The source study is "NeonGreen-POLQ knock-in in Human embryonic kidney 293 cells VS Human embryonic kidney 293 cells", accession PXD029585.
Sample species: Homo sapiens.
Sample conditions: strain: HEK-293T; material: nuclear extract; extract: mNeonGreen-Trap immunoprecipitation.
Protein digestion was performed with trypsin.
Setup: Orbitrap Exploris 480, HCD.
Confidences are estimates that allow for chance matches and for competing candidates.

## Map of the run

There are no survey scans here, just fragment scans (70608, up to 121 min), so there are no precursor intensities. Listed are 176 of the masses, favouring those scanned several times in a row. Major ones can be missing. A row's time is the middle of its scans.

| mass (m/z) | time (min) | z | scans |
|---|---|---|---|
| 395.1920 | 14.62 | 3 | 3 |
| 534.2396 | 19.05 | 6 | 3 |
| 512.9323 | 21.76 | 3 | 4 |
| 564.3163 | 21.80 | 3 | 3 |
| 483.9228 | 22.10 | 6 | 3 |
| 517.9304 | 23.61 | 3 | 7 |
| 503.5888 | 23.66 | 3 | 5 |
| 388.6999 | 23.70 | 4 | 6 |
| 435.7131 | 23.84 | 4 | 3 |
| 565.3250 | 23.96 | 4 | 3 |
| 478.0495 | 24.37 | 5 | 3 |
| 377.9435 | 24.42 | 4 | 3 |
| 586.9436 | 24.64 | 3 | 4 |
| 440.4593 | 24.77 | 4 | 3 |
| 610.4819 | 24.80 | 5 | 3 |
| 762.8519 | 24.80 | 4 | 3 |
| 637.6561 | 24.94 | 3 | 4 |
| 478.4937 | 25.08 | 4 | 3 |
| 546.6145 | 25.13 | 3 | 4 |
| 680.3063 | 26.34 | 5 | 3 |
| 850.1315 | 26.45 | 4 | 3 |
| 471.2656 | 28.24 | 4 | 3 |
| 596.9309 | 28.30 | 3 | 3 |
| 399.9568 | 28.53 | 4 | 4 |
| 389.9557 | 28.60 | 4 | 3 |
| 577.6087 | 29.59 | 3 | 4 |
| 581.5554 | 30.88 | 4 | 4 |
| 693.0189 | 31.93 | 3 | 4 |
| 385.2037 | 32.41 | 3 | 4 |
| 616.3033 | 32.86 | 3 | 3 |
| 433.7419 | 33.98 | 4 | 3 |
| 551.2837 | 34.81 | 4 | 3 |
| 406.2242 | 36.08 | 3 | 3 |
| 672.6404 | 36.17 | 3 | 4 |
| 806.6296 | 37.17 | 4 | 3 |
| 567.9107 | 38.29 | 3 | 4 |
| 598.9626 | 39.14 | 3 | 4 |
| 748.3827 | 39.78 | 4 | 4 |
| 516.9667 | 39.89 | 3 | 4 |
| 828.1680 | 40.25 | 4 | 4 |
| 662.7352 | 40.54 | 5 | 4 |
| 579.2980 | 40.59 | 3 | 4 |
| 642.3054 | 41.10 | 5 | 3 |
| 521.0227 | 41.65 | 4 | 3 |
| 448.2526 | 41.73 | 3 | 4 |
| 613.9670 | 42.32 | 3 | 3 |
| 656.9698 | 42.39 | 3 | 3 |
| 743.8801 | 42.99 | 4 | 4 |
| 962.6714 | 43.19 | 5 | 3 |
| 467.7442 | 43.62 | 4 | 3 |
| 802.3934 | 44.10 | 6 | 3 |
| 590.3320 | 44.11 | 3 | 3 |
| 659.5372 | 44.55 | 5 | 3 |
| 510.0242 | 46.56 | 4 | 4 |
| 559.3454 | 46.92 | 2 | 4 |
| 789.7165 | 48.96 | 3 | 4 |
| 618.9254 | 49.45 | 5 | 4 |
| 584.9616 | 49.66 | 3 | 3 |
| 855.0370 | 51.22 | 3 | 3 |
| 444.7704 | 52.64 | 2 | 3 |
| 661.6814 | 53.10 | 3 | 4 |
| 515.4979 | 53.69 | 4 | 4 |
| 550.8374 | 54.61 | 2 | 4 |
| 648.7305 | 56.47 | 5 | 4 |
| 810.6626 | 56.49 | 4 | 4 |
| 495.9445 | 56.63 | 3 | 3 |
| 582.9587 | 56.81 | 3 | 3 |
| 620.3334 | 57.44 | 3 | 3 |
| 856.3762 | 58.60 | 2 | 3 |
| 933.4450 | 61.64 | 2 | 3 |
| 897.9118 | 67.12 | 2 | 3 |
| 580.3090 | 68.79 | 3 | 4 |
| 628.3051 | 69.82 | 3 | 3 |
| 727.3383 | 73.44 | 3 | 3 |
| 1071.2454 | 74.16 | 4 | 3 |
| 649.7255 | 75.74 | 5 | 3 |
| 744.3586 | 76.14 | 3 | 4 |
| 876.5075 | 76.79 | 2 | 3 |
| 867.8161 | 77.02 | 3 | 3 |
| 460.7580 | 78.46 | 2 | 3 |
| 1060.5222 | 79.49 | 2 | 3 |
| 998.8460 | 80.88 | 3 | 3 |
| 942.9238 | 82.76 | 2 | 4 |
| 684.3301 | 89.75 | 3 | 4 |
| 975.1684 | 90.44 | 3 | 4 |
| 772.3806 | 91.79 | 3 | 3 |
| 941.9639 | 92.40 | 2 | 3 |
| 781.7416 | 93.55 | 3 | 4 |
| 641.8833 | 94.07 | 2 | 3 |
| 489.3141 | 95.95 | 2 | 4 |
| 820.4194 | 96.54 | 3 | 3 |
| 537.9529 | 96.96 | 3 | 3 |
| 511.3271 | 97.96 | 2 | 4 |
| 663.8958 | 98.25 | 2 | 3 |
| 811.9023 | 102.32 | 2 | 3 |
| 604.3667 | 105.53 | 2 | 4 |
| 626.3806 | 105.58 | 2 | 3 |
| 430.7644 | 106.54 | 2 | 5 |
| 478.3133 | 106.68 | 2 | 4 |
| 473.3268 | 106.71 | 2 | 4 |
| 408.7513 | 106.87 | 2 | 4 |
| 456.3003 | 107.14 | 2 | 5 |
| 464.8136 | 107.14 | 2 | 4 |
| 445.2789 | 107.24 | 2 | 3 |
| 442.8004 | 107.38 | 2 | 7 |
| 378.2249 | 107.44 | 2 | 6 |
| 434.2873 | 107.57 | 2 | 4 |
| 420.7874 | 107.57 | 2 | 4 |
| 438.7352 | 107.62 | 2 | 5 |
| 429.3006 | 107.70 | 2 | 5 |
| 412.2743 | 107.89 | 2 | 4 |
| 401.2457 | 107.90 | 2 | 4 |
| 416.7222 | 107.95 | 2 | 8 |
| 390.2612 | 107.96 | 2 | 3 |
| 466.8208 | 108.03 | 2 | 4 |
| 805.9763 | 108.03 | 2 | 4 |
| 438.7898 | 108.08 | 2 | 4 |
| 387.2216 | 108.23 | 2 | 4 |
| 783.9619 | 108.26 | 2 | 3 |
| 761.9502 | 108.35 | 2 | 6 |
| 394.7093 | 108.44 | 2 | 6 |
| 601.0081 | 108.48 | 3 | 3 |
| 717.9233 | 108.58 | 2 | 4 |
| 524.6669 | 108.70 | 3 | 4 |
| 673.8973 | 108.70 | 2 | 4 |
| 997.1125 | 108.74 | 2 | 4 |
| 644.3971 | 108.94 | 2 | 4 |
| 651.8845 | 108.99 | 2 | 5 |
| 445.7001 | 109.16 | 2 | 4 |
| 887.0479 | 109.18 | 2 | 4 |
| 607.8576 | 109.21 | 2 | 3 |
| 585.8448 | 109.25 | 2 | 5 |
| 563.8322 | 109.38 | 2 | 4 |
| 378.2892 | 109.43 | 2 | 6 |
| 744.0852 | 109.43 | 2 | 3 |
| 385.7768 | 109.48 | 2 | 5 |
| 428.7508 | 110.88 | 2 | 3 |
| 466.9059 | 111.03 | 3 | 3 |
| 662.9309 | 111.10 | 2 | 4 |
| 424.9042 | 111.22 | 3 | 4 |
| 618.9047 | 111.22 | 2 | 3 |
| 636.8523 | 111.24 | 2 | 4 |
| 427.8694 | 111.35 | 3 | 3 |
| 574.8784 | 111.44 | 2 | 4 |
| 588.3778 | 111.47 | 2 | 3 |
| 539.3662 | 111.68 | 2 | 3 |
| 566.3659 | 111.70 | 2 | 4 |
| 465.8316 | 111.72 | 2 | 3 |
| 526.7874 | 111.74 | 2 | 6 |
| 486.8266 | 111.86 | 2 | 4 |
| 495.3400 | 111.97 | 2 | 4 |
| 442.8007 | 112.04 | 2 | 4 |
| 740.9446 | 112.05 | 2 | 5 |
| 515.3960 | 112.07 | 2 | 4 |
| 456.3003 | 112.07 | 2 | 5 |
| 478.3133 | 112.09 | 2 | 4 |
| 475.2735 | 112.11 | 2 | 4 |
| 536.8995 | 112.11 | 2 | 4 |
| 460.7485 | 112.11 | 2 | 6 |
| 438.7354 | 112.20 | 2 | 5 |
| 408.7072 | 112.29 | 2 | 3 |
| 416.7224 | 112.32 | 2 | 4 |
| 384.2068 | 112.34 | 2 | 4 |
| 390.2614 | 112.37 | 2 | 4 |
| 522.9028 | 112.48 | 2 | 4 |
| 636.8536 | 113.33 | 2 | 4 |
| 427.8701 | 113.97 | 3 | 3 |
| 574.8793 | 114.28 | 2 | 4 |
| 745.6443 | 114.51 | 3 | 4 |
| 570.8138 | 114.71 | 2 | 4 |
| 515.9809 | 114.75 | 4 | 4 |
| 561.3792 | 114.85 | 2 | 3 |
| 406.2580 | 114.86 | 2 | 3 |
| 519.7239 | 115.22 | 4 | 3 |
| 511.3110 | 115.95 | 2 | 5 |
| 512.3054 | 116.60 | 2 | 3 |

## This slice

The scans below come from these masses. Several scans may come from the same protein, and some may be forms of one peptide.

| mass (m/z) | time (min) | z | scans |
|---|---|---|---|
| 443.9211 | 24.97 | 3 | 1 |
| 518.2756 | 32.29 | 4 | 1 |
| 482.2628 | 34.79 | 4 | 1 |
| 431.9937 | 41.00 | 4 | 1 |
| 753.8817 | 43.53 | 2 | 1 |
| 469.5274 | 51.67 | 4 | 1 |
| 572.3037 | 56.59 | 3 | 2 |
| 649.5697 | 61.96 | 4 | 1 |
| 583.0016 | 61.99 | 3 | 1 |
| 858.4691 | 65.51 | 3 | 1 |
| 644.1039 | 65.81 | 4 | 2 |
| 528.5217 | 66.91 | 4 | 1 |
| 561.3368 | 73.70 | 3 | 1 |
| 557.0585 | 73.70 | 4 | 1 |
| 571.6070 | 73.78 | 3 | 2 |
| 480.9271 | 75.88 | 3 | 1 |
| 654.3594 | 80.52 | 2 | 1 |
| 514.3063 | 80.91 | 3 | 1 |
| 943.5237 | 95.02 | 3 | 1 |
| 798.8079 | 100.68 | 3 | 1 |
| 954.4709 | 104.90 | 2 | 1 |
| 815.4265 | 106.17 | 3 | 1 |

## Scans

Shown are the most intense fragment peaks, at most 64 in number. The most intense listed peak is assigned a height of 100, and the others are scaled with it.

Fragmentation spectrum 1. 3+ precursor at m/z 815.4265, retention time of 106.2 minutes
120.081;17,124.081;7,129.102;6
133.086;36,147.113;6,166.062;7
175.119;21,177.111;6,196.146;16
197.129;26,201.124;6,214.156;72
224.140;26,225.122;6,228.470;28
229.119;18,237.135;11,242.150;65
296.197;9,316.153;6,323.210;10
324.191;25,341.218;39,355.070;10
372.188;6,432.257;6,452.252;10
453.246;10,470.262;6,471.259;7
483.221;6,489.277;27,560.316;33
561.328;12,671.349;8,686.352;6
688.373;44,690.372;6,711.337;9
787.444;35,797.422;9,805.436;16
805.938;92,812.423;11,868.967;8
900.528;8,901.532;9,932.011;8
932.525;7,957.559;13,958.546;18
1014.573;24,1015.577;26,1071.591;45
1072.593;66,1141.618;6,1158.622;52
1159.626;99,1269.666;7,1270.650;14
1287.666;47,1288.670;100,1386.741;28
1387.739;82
Top hit: QQLASLVGTM[+15.9949]LAYSLTYRQER - 0.50; else NADGTIKYVHMQLVAQATATRR - 0.15; else QLQASLVGTM[+15.9949]LAYSLTYRQER - 0.10
Protein: Chromosome transmission fidelity protein 18 homolog (CHTF18, Q8WVB6), if the peptide is right
Labelled peaks, assuming the first: 175.119 -> y1, 1158.622 -> b11

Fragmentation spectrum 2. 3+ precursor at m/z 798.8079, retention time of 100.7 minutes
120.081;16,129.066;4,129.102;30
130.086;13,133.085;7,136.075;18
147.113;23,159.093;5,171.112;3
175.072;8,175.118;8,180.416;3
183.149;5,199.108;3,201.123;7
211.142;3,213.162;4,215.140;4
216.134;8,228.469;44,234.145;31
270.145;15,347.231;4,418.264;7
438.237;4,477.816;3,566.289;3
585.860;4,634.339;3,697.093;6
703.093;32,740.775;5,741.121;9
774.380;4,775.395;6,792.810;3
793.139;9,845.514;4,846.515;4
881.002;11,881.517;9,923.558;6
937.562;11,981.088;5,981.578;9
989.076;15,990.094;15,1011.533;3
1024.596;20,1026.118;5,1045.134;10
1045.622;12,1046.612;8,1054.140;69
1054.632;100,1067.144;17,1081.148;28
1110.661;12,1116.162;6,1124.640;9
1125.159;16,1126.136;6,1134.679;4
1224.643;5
Top hit: SSIPITVRQLEAIVRIAEALSK - 0.90
Protein: DNA replication licensing factor MCM5 (MCM5, P33992)
Labelled peaks: 129.102 -> y1-H2O, 130.086 -> y1-NH3, 147.113 -> y1, 175.072 -> b2, 201.123 -> y4-NH3^2, 216.134 -> y2-H2O, 234.145 -> y2, 270.145 -> b3-H2O, 347.231 -> y3, 418.264 -> y4, 585.860 -> y11^2, 703.093 -> y19^3, 792.810 -> precursor-H2O^3, 793.139 -> precursor-NH3^3, 989.076 -> b18^2, 1024.596 -> b19^2, 1045.134 -> y19-H2O^2, 1045.622 -> y19-NH3^2, 1054.140 -> y19^2, 1081.148 -> b20^2, 1110.661 -> y20^2, 1116.162 -> b21-NH3^2, 1124.640 -> b21^2

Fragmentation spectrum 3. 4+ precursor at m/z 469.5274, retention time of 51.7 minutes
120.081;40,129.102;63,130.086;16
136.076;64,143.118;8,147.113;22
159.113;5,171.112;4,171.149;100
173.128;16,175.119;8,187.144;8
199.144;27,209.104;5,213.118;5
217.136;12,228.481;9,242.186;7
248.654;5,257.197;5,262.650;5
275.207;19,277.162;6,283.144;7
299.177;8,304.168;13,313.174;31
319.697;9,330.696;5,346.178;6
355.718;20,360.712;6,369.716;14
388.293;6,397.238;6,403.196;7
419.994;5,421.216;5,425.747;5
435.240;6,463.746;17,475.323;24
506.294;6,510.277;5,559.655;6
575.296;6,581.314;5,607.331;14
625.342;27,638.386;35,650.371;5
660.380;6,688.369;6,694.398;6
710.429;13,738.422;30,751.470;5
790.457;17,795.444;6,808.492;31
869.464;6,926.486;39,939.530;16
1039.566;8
Top hit: VVPGNRVTIMGIYSIKK - 0.99
Protein: DNA replication licensing factor MCM5 (MCM5, P33992)
Labelled peaks: 129.102 -> y1-H2O, 130.086 -> y1-NH3, 136.076 -> imm(Y), 143.118 -> internal-GI-CO, 147.113 -> y1, 159.113 -> y4^3, 171.112 -> internal-GI, 171.149 -> a2, 199.144 -> b2, 242.186 -> internal-IK, 257.197 -> y2-H2O, 275.207 -> y2, 319.697 -> y5^2, 346.178 -> internal-TIM, 388.293 -> y3, 419.994 -> y15^4, 475.323 -> y4, 559.655 -> y15^3, 625.342 -> internal-PGNRVT, 638.386 -> y5, 751.470 -> y6, 790.457 -> y14^2, 808.492 -> y7, 939.530 -> y8

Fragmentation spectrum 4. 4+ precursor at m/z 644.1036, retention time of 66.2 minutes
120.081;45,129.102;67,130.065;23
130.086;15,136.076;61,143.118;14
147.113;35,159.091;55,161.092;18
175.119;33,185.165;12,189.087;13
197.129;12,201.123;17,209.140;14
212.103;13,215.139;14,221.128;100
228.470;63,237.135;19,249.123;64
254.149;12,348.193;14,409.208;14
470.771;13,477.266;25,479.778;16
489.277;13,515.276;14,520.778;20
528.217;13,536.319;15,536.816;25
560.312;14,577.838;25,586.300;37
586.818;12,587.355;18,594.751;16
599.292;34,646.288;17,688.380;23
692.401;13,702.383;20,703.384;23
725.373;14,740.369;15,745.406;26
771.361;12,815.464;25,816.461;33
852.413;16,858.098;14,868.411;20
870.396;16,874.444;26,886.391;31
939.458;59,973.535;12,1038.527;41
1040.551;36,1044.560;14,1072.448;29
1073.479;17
Top hit: HVITLHVSALTQTQAVEGEIDLAK - 0.90
Protein: DNA replication licensing factor MCM5 (MCM5, P33992)
Labelled peaks: 129.102 -> y1-H2O, 130.086 -> y1-NH3, 147.113 -> y1, 201.123 -> y2-NH3, 209.140 -> a2, 237.135 -> b2, 470.771 -> b9-H2O^2, 479.778 -> b9^2, 536.319 -> b10^2, 577.838 -> b11-H2O^2, 586.818 -> y11^2, 688.380 -> y6, 692.401 -> b13-H2O^2, 745.406 -> y7, 874.444 -> y8, 973.535 -> y9, 1044.560 -> y10

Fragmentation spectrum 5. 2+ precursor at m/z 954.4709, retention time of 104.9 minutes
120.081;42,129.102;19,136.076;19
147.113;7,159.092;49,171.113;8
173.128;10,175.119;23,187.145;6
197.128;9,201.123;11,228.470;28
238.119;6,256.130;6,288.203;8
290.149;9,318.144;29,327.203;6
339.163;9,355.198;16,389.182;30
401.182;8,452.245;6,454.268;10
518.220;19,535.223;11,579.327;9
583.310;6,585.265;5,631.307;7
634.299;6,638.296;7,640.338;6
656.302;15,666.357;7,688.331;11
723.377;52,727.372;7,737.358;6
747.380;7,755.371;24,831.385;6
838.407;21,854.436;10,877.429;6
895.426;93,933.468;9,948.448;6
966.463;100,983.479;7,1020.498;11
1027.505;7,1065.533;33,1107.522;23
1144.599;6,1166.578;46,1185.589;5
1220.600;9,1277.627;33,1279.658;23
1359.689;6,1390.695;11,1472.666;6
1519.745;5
Top hit: [+42.0106]-AGFAELGLSSWLVEQCR - 0.99
Protein: Probable ATP-dependent RNA helicase DDX49 (DDX49, Q9Y6V7)
Labelled peaks: 120.081 -> imm(F), 159.092 -> imm(W), 175.119 -> y1, 290.149 -> a3, 318.144 -> b3, 389.182 -> b4, 518.220 -> b5, 535.223 -> y4, 631.307 -> b6, 634.299 -> y5, 688.331 -> b7, 747.380 -> y6, 933.468 -> y7, 1020.498 -> y8, 1107.522 -> y9, 1220.600 -> y10, 1277.627 -> y11, 1390.695 -> y12, 1519.745 -> y13

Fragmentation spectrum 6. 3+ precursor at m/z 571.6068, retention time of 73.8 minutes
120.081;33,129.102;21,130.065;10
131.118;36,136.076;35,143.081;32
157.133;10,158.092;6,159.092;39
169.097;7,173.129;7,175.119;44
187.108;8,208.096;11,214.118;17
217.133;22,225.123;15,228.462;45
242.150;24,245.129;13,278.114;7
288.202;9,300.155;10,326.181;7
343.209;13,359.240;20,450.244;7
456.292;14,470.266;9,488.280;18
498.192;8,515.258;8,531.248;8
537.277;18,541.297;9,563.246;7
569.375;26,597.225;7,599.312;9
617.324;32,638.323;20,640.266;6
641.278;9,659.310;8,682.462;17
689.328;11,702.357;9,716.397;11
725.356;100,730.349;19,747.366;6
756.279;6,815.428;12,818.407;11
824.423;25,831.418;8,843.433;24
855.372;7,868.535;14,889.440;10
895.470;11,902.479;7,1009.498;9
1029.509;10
Top hit: LQPFATEADVEEALR with an aluminium ion in place of three protons (+23.958 Da); the site is not settled - 0.90
Protein: DNA replication licensing factor MCM5 (MCM5, P33992)
Labelled peaks: 120.081 -> imm(F), 158.092 -> y1-NH3, 175.119 -> y1, 225.123 -> b2-NH3, 242.150 -> b2, 288.202 -> y2, 359.240 -> y3, 470.266 -> y4-H2O, 488.280 -> y4, 599.312 -> y5-H2O, 617.324 -> y5, 716.397 -> y6, 855.372 -> y7

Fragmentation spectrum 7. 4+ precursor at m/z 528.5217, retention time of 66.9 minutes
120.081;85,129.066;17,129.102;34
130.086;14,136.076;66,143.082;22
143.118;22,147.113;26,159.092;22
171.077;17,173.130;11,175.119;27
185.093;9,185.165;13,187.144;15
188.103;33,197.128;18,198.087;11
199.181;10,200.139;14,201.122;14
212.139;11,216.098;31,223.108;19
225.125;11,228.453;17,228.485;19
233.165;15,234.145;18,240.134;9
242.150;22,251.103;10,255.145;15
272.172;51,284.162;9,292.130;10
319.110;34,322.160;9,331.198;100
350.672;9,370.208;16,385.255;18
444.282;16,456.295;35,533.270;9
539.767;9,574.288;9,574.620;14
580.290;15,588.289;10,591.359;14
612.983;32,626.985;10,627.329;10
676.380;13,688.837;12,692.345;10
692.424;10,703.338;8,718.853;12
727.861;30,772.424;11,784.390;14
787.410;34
Top hit: NTLTNIAMRPGLEGYALPR + an aluminium ion in place of three protons (+23.958 Da) (site open) - 0.90
Protein: DNA replication licensing factor MCM5 (MCM5, P33992)
Labelled peaks: 136.076 -> imm(Y), 175.119 -> y1, 188.103 -> a2, 198.087 -> b2-H2O, 216.098 -> b2, 255.145 -> y2-NH3, 272.172 -> y2, 292.130 -> internal-GYA, 385.255 -> y3, 456.295 -> y4, 539.767 -> y10-H2O^2, 676.380 -> y6, 692.345 -> y12^2, 718.853 -> y13-H2O^2, 727.861 -> y13^2

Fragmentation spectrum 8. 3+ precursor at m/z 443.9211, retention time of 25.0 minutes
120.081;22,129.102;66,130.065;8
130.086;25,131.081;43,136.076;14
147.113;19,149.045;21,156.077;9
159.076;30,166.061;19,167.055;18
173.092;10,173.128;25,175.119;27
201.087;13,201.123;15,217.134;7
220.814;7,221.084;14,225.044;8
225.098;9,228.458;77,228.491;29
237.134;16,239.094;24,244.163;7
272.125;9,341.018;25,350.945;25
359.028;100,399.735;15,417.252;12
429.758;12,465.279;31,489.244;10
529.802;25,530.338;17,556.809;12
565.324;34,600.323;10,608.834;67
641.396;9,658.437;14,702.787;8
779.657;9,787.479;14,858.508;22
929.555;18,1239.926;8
Top hit: LSAEAAEKLKNR - 0.99
Protein: DNA replication licensing factor MCM5 (MCM5, P33992)
Labelled peaks: 173.128 -> a2, 175.119 -> y1, 201.123 -> b2, 244.163 -> a3, 272.125 -> internal-AEA, 417.252 -> y3, 429.758 -> y7^2, 465.279 -> y8^2, 529.802 -> y9^2, 530.338 -> y4, 556.809 -> y10-NH3^2, 565.324 -> y10^2, 600.323 -> y11-NH3^2, 608.834 -> y11^2, 658.437 -> y5, 787.479 -> y6, 858.508 -> y7, 929.555 -> y8

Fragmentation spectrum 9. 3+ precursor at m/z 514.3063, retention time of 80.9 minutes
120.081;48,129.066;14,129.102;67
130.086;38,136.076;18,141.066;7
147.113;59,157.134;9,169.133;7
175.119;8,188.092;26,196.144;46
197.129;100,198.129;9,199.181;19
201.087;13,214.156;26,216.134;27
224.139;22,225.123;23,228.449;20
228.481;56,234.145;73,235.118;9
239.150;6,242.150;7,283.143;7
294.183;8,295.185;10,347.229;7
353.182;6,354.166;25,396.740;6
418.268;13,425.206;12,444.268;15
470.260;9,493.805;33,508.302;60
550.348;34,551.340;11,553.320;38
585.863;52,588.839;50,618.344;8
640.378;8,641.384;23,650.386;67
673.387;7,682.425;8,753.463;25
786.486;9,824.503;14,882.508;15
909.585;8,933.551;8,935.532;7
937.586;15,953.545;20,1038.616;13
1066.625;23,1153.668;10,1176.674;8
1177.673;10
Relative to scan 2, this peptide measures about 853.50 Da lighter. The peaks in common include scan 2's y1, y2, y3, y4 and y11^2.
Top hit: QLEAIVRIAEALSK - 0.99
Protein: DNA replication licensing factor MCM5 (MCM5, P33992)
Labelled peaks: 129.102 -> y1-H2O, 130.086 -> y1-NH3, 147.113 -> y1, 201.087 -> internal-EA, 214.156 -> a2, 216.134 -> y2-H2O, 224.139 -> b2-H2O, 225.123 -> b2-NH3, 234.145 -> y2, 242.150 -> b2, 347.229 -> y3, 353.182 -> b3-H2O, 354.166 -> b3-NH3, 396.740 -> b7-H2O^2, 418.268 -> y4, 425.206 -> b4-NH3, 444.268 -> y8^2, 493.805 -> y9^2, 508.302 -> precursor-H2O^3, 550.348 -> y10^2, 553.320 -> b10-H2O^2, 585.863 -> y11^2, 588.839 -> b11-H2O^2, 618.344 -> y6, 641.384 -> y12-H2O^2, 650.386 -> y12^2, 1176.674 -> b11-H2O, 1177.673 -> b11-H2O M+1

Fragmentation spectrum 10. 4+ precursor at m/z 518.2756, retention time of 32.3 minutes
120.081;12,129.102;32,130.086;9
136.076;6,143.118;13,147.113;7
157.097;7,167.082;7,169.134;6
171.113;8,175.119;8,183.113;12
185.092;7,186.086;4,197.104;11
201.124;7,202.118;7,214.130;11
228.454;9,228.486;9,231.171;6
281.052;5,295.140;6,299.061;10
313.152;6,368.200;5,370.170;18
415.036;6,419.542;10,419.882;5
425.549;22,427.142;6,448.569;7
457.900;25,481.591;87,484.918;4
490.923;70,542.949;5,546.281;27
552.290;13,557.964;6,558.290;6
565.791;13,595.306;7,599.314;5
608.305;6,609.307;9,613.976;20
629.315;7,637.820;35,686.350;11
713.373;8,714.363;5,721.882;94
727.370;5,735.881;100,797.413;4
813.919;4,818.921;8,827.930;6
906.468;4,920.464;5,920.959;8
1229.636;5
Top hit: GRPPRTPSGSHSGPVPSQGLV - 0.90
Protein: Probable ATP-dependent RNA helicase DDX49 (DDX49, Q9Y6V7)
Labelled peaks: 143.118 -> internal-GL-CO, 157.097 -> internal-PS-CO, 167.082 -> internal-PS-H2O, 171.113 -> internal-GL, 185.092 -> internal-PS, 186.086 -> internal-QG, 197.104 -> b2-NH3, 214.130 -> b2, 231.171 -> y2, 295.140 -> internal-PSQ-H2O, 313.152 -> internal-PSQ, 370.170 -> internal-PSQG, 425.549 -> b13^3, 457.900 -> b14^3, 490.923 -> b15^3, 552.290 -> b17^3, 565.791 -> b11^2, 609.307 -> b12^2, 613.976 -> b19^3, 629.315 -> b13-NH3^2, 637.820 -> b13^2, 686.350 -> b14^2, 727.370 -> b15-NH3^2, 735.881 -> b15^2, 818.921 -> b17-H2O^2, 827.930 -> b17^2, 920.464 -> b19^2, 920.959 -> b19^2 M+1

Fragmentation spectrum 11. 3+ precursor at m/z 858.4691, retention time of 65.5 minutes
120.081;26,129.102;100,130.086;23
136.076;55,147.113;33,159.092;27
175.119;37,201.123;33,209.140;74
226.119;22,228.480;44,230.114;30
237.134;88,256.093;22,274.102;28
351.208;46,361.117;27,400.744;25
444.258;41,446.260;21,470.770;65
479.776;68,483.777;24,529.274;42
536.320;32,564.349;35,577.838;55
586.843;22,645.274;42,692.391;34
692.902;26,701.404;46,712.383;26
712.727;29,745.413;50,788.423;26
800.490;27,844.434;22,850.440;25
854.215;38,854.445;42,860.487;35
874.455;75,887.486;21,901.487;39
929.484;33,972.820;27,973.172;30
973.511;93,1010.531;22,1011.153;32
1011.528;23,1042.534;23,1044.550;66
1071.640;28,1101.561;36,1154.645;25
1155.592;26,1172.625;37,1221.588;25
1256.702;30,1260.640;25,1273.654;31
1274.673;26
The same neutral mass as scan 4, in a different charge state. Recurring here: that scan's b2, b9^2, b10^2, y1, y7, y8 and y10.
Top hit: HVITLHVSALTQTQAVEGEIDLAK - 0.99
Protein: DNA replication licensing factor MCM5 (MCM5, P33992)
Labelled peaks: 129.102 -> y1-H2O, 130.086 -> y1-NH3, 147.113 -> y1, 201.123 -> y2-NH3, 209.140 -> a2, 230.114 -> internal-TQ, 237.134 -> b2, 351.208 -> b6^2, 400.744 -> b7^2, 444.258 -> b8^2, 446.260 -> y4, 470.770 -> b9-H2O^2, 479.776 -> b9^2, 536.320 -> b10^2, 564.349 -> b5, 577.838 -> b11-H2O^2, 586.843 -> b11^2, 692.391 -> b13-H2O^2, 701.404 -> b6, 745.413 -> y7, 800.490 -> b7, 874.455 -> y8, 973.511 -> y9, 1044.550 -> y10, 1071.640 -> b10, 1155.592 -> y11-NH3, 1172.625 -> y11, 1273.654 -> y12

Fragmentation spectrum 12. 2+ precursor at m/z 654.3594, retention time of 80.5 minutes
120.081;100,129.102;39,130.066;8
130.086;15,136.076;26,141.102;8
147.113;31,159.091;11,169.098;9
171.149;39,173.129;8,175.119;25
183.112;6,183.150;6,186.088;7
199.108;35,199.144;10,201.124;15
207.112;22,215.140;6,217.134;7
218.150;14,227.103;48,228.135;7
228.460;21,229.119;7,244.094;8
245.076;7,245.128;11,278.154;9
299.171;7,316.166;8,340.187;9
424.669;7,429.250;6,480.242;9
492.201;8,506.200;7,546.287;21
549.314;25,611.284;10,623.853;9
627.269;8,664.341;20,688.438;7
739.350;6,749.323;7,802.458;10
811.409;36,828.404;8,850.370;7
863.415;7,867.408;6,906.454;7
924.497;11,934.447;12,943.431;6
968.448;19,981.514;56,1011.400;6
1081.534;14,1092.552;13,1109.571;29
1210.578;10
Top hit: VVQGLFDNFLR - 0.99
Protein: Chromosome transmission fidelity protein 18 homolog (CHTF18, Q8WVB6)
Labelled peaks: 120.081 -> imm(F), 171.149 -> a2, 175.119 -> y1, 199.144 -> b2, 299.171 -> internal-QGL, 546.287 -> y9-H2O^2, 549.314 -> y4, 664.341 -> y5, 811.409 -> y6, 924.497 -> y7, 981.514 -> y8, 1092.552 -> y9-NH3, 1109.571 -> y9

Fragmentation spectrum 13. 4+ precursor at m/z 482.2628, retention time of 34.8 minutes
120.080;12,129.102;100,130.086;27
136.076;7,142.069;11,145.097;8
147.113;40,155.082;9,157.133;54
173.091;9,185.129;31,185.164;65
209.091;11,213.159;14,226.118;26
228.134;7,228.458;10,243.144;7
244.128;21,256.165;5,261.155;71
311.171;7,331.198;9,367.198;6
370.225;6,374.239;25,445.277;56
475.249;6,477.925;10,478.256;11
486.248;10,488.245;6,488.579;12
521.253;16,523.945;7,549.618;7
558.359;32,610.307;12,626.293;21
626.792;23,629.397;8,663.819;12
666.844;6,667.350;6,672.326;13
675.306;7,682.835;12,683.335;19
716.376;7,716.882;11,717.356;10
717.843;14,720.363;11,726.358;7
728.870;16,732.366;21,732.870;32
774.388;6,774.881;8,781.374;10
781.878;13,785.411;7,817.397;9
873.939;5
Top hit: ALTAIITYHDRENRPR - 0.90
Protein: Glycerol-3-phosphate acyltransferase 4 (GPAT4, Q86UL3)
Labelled peaks: 136.076 -> imm(Y), 157.133 -> a2, 185.129 -> b2, 486.248 -> y11^3, 523.945 -> y12^3, 663.819 -> y10-NH3^2, 672.326 -> y10^2, 720.363 -> y11-NH3^2, 728.870 -> y11^2, 785.411 -> y12^2

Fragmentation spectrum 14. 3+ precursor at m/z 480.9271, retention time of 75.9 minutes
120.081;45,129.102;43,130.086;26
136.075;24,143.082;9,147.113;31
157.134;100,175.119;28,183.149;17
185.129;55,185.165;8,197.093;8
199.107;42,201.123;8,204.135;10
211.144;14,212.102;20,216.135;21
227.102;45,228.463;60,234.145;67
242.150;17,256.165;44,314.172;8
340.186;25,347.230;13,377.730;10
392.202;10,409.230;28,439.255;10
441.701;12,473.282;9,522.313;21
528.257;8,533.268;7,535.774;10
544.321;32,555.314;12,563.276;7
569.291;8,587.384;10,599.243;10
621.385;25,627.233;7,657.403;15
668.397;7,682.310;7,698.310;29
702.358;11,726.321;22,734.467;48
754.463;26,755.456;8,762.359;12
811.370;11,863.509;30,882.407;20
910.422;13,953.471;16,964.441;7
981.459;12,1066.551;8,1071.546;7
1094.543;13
Top hit: LAALPNVYEVISK, carrying an aluminium ion in place of three protons (+23.958 Da) at an undetermined site - 0.90
Protein: DNA replication licensing factor MCM5 (MCM5, P33992)
Labelled peaks: 129.102 -> y1-H2O, 130.086 -> y1-NH3, 136.075 -> imm(Y), 147.113 -> y1, 157.134 -> a2, 185.129 -> b2, 216.135 -> y2-H2O, 234.145 -> y2, 256.165 -> b3, 347.230 -> y3, 528.257 -> y9-NH3^2, 627.233 -> internal-PNVYE[+23.9581], 762.359 -> y6, 1066.551 -> a10, 1094.543 -> b10

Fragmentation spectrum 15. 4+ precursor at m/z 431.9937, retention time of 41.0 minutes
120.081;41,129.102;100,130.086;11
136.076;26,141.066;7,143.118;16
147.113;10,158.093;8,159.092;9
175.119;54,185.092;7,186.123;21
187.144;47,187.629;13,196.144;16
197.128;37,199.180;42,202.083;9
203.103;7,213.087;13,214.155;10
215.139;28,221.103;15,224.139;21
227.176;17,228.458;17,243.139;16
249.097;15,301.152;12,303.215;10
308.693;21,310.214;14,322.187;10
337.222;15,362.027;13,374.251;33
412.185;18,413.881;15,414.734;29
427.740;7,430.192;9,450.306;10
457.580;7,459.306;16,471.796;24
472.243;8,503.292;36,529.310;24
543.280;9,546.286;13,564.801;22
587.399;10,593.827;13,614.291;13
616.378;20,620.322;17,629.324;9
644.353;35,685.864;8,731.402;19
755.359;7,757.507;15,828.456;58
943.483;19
Top hit: QLILEGKDPDLEAKR - 0.99
Protein: Probable ATP-dependent RNA helicase DDX49 (DDX49, Q9Y6V7)
Labelled peaks: 158.093 -> y1-NH3, 175.119 -> y1, 187.629 -> y3^2, 214.155 -> a2, 224.139 -> b2-H2O, 301.152 -> internal-GKD, 303.215 -> y2, 308.693 -> y5^2, 337.222 -> b3-H2O, 374.251 -> y3, 414.734 -> y7^2, 427.740 -> precursor-NH3^4, 430.192 -> internal-EGKD, 450.306 -> b4-H2O, 457.580 -> y12^3, 472.243 -> y8^2, 503.292 -> y4, 546.286 -> b10-H2O^2, 564.801 -> y10^2, 616.378 -> y5, 620.322 -> y11-H2O^2, 629.324 -> y11^2, 685.864 -> y12^2, 731.402 -> y6, 828.456 -> y7, 943.483 -> y8

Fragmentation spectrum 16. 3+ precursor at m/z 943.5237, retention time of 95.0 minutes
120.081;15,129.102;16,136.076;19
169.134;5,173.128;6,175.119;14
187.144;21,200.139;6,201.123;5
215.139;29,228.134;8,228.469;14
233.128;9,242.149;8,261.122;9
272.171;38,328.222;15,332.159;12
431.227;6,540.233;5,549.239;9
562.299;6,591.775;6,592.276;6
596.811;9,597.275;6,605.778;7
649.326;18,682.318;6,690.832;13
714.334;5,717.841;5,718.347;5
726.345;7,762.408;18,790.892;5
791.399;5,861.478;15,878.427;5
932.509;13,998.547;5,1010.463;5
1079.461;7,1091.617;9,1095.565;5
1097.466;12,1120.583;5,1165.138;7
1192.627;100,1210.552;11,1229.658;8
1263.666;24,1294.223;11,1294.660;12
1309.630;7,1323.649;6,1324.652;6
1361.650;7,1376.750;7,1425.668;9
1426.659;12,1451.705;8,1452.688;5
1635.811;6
Top hit: KLEEFSVEEAEVLQILTQVNVVRR - 0.60
Protein: Probable ATP-dependent RNA helicase DDX49 (DDX49, Q9Y6V7), if the peptide is right
Labelled peaks: 120.081 -> imm(F), 175.119 -> y1, 998.547 -> y17^2, 1091.617 -> y19^2, 1165.138 -> y20^2, 1229.658 -> y21^2
Looks chimeric with: NLNPHSTMDSILGALAPYAVLSSSNVR [z=3] - 228.134 -> b2, 649.326 -> y6, 762.408 -> y7, 932.509 -> y9, 1095.565 -> y10, 1097.466 -> b10, 1192.627 -> y11, 1263.666 -> y12, 1376.750 -> y13, 1635.811 -> b16

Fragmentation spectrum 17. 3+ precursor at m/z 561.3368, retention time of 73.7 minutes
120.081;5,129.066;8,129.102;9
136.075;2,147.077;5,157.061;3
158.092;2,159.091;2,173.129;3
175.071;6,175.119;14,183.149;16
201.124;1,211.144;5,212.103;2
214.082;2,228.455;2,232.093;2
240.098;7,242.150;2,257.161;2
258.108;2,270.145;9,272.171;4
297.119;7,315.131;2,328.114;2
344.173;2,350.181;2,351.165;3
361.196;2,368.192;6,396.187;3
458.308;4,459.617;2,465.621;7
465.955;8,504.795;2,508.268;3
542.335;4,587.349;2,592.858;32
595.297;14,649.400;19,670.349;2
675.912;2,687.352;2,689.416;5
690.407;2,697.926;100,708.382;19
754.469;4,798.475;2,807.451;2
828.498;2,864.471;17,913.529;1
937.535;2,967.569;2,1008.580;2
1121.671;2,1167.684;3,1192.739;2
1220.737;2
Relative to scan 2, this peptide measures about 712.41 Da lighter. The peaks in common include scan 2's b2. Moved by the same mass, divided by the ion's charge: scan 2's y19^2 to 697.926 (y12^2 here), y19^3 to 465.621 (y12^3 here), y20^2 to 754.469 (y13^2 here).
Top hit: SSIPITVRQLEAIVR - 0.99
Protein: DNA replication licensing factor MCM5 (MCM5, P33992)
Labelled peaks: 147.077 -> a2, 157.061 -> b2-H2O, 158.092 -> y1-NH3, 173.129 -> internal-SI-CO, 175.071 -> b2, 175.119 -> y1, 183.149 -> internal-IP-CO, 201.124 -> internal-SI, 211.144 -> internal-IP, 242.150 -> internal-QL, 257.161 -> y2-NH3, 270.145 -> b3-H2O, 458.308 -> y4, 465.621 -> y12^3, 465.955 -> y12^3 M+1, 542.335 -> y9^2, 587.349 -> y5, 592.858 -> y10^2, 649.400 -> y11^2, 689.416 -> y12-NH3^2, 697.926 -> y12^2, 754.469 -> y13^2, 828.498 -> y7, 967.569 -> y8-NH3, 1167.684 -> y10-NH3
Looks chimeric with: EQGVLSFWR [z=2] - 258.108 -> b2, 315.131 -> b3, 361.196 -> y2, 508.268 -> y3, 595.297 -> y4, 708.382 -> y5, 807.451 -> y6, 864.471 -> y7

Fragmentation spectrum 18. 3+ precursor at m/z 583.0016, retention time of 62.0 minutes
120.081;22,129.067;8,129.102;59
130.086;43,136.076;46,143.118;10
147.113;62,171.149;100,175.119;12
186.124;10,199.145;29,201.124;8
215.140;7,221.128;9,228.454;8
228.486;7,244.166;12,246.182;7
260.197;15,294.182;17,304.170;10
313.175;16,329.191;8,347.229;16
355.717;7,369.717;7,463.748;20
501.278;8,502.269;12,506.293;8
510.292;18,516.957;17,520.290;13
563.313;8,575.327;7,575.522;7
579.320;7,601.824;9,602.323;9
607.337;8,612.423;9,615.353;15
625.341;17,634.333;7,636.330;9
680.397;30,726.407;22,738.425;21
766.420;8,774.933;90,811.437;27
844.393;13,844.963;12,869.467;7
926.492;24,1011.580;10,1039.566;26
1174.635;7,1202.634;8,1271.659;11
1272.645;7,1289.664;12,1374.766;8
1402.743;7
Relative to scan 3, this peptide measures about 128.10 Da lighter. Recurring here: scan 3's b2 and y1. Moved by the same mass: that scan's y3 to 260.197 (y2 here), y4 to 347.229 (y3 here), y5 to 510.292 (y4 here), y7 to 680.397 (y6 here), y8 to 811.437 (y7 here).
Top hit: VVPGNRVTIMGIYSIK - 0.99
Protein: DNA replication licensing factor MCM5 (MCM5, P33992)
Labelled peaks: 129.102 -> y1-H2O, 130.086 -> y1-NH3, 136.076 -> imm(Y), 147.113 -> y1, 171.149 -> a2, 199.145 -> b2, 201.124 -> internal-VT, 215.140 -> internal-TI, 260.197 -> y2, 347.229 -> y3, 510.292 -> y4, 516.957 -> y14^3, 625.341 -> internal-PGNRVT, 680.397 -> y6, 726.407 -> y13^2, 766.420 -> y14-NH3^2, 774.933 -> y14^2, 811.437 -> y7

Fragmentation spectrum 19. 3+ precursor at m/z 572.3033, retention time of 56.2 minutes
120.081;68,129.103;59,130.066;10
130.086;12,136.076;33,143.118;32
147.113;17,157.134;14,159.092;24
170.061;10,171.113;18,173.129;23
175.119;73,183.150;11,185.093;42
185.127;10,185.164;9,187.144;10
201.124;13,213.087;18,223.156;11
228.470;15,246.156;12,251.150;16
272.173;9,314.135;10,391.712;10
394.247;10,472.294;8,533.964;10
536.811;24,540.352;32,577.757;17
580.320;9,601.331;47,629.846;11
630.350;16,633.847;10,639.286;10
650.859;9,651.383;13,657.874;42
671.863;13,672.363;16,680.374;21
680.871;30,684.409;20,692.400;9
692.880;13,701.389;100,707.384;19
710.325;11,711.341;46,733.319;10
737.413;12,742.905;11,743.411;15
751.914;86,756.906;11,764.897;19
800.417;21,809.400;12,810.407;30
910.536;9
Top hit: DPTSLEEEIKEIRR - 0.99
Protein: Glycerol-3-phosphate acyltransferase 4 (GPAT4, Q86UL3)
Labelled peaks: 175.119 -> y1, 185.093 -> a2, 213.087 -> b2, 314.135 -> b3, 472.294 -> y7^2, 533.964 -> y13^3, 536.811 -> y8^2, 601.331 -> y9^2, 657.874 -> y10^2, 692.880 -> y11-NH3^2, 701.389 -> y11^2, 742.905 -> y12-H2O^2, 743.411 -> y12-H2O^2 M+1, 751.914 -> y12^2

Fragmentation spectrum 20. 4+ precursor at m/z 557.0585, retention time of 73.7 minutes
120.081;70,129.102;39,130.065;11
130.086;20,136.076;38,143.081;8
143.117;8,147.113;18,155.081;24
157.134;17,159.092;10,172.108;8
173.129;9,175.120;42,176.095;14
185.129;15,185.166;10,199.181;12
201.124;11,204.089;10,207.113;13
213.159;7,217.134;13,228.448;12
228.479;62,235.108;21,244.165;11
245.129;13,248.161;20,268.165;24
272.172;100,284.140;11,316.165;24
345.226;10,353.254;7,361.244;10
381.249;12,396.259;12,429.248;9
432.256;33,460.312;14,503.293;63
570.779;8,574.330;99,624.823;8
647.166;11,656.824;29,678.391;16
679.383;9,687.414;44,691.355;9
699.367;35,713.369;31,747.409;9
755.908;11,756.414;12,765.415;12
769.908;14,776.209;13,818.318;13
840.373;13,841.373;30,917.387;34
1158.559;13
Top hit: SDMM[+15.9949]SHLVKIPGIIIAASAVR - 0.55; else SDM[+15.9949]MSHLVKIPGIIIAASAVR - 0.45
Protein: DNA replication licensing factor MCM5 (MCM5, P33992)
Labelled peaks, assuming the first: 175.120 -> y1, 268.165 -> internal-IPG, 345.226 -> y3, 381.249 -> internal-IPGI, 396.259 -> internal-KIPG, 432.256 -> y4, 503.293 -> y5, 570.779 -> b10-H2O^2, 574.330 -> y6, 656.824 -> b12^2, 687.414 -> y7, 713.369 -> b13^2, 769.908 -> b14^2, 818.318 -> b7, 917.387 -> b8, 1158.559 -> b10

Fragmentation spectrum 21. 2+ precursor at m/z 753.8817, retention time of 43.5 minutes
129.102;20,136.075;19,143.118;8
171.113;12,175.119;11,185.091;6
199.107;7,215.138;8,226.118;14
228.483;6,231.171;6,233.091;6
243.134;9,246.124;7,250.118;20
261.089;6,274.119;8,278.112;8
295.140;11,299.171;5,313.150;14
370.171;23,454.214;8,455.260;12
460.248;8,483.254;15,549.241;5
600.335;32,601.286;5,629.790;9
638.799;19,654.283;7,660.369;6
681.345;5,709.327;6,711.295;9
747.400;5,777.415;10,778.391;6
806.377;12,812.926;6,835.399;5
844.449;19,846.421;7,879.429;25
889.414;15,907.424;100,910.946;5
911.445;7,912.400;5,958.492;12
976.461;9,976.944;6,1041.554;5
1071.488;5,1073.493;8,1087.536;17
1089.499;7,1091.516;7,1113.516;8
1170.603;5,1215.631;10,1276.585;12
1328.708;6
Against scan 10, the neutral mass is about 563.32 Da lighter. The peaks in common include that scan's y2. Shifted by that mass, divided by the ion's charge: scan 10's b15^2 to 454.214 (b10^2 here), b19^2 to 638.799 (b14^2 here).
Top hit: TPSGSHSGPVPSQGLV - 0.90
Protein: Probable ATP-dependent RNA helicase DDX49 (DDX49, Q9Y6V7)
Labelled peaks: 171.113 -> a2, 199.107 -> b2, 231.171 -> y2, 295.140 -> internal-PSQ-H2O, 299.171 -> internal-QGL, 313.150 -> internal-PSQ, 370.171 -> internal-PSQG, 454.214 -> b10^2, 483.254 -> internal-PSQGL, 549.241 -> b6-H2O, 600.335 -> y6, 601.286 -> b13-H2O^2, 629.790 -> b14-H2O^2, 638.799 -> b14^2, 654.283 -> b7, 711.295 -> b8, 879.429 -> a10, 889.414 -> b10-H2O, 907.424 -> b10, 1073.493 -> b12-H2O, 1091.516 -> b12, 1276.585 -> b14
Looks chimeric with: NYSPRPESGTVSDAPQLKENPSTVGVER [z=4] - 175.119 -> y1, 278.112 -> b2, 460.248 -> y4, 660.369 -> y6, 747.400 -> y7, 844.449 -> y8, 958.492 -> y9, 1087.536 -> y10, 1089.499 -> b10, 1215.631 -> y11, 1328.708 -> y12

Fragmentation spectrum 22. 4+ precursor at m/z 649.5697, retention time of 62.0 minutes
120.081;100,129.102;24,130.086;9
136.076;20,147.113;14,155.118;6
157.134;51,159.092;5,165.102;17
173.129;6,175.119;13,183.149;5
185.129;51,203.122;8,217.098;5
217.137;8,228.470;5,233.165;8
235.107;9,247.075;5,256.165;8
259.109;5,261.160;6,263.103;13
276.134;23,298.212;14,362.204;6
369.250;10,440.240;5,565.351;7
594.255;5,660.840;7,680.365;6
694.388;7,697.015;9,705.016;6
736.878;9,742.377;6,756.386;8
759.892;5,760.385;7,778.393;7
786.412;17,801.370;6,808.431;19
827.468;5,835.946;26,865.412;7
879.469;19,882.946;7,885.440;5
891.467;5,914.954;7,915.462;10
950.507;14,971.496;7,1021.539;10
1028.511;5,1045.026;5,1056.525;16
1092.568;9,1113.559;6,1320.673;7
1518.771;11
Top hit: FDMIFIVKDEHNEERDVM[+15.9949]LAK - 0.90
Protein: DNA replication licensing factor MCM5 (MCM5, P33992)
Labelled peaks: 120.081 -> imm(F), 129.102 -> y1-H2O, 130.086 -> y1-NH3, 147.113 -> y1, 235.107 -> a2, 263.103 -> b2, 697.015 -> y17^3, 778.393 -> y19^3, 801.370 -> y13^2, 865.412 -> y14^2, 882.946 -> y15-CH4SO^2, 914.954 -> y15^2, 915.462 -> y15^2 M+1, 971.496 -> y16^2, 1045.026 -> y17^2, 1092.568 -> y18-H2O^2
Looks chimeric with: LAIALGDAVNHPTPMAAAANEVYKR [z=4] - 175.119 -> y1, 185.129 -> b2, 298.212 -> b3, 369.250 -> b4, 694.388 -> y5, 808.431 -> y6, 879.469 -> y7, 950.507 -> y8, 1021.539 -> y9, 1320.673 -> y12, 1518.771 -> y14

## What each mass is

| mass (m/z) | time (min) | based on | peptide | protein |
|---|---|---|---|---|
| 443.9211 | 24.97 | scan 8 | LSAEAAEKLKNR | MCM5 |
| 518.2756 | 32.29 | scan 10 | GRPPRTPSGSHSGPVPSQGLV | DDX49 |
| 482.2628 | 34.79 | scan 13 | ALTAIITYHDRENRPR | GPAT4 |
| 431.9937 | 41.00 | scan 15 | QLILEGKDPDLEAKR | DDX49 |
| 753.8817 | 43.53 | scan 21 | TPSGSHSGPVPSQGLV | DDX49 |
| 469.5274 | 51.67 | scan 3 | VVPGNRVTIMGIYSIKK | MCM5 |
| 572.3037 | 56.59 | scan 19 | DPTSLEEEIKEIRR | GPAT4 |
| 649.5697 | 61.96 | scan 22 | FDMIFIVKDEHNEERDVM[+15.9949]LAK | MCM5 |
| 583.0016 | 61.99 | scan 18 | VVPGNRVTIMGIYSIK | MCM5 |
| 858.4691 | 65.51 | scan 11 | HVITLHVSALTQTQAVEGEIDLAK | MCM5 |
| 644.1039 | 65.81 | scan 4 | HVITLHVSALTQTQAVEGEIDLAK | MCM5 |
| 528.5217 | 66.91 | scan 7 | NTLTNIAMRPGLEGYALPR with an aluminium ion in place of three protons (+23.958 Da) (unlocalised) | MCM5 |
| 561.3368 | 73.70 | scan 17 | SSIPITVRQLEAIVR | MCM5 |
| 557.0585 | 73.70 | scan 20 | SDMM[+15.9949]SHLVKIPGIIIAASAVR (site uncertain) | MCM5 |
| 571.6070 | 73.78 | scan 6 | LQPFATEADVEEALR + an aluminium ion in place of three protons (+23.958 Da) (site open) | MCM5 |
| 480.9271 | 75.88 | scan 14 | LAALPNVYEVISK plus an aluminium ion in place of three protons (+23.958 Da), site not determined | MCM5 |
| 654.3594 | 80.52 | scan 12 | VVQGLFDNFLR | CHTF18 |
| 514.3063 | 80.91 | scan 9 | QLEAIVRIAEALSK | MCM5 |
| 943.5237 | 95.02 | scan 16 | KLEEFSVEEAEVLQILTQVNVVRR (uncertain) | DDX49, if the peptide is right |
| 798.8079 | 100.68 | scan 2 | SSIPITVRQLEAIVRIAEALSK | MCM5 |
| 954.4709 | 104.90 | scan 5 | [+42.0106]-AGFAELGLSSWLVEQCR | DDX49 |
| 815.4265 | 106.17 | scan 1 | QQLASLVGTM[+15.9949]LAYSLTYRQER (only a guess) | CHTF18, if the peptide is right |

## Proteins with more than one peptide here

- Scans 2, 3, 4, 6, 7, 8, 9, 11, 14, 17, 18, 20 and 22: 12 peptides of DNA replication licensing factor MCM5 (MCM5, P33992). These scans cover residues 142-162, 177-195, 257-273, 325-337, 514-558, 574-585, 604-625 and 628-642 of its 734 residues.
- Scans 5, 10, 15 and 21: 4 peptides of Probable ATP-dependent RNA helicase DDX49 (DDX49, Q9Y6V7). These scans cover residues 2-18, 415-429 and 463-483 of its 483 residues. Scan 16 may belong here too.
- Scans 13 and 19: 2 peptides of Glycerol-3-phosphate acyltransferase 4 (GPAT4, Q86UL3). These scans cover residues 84-97 and 224-239 of its 456 residues.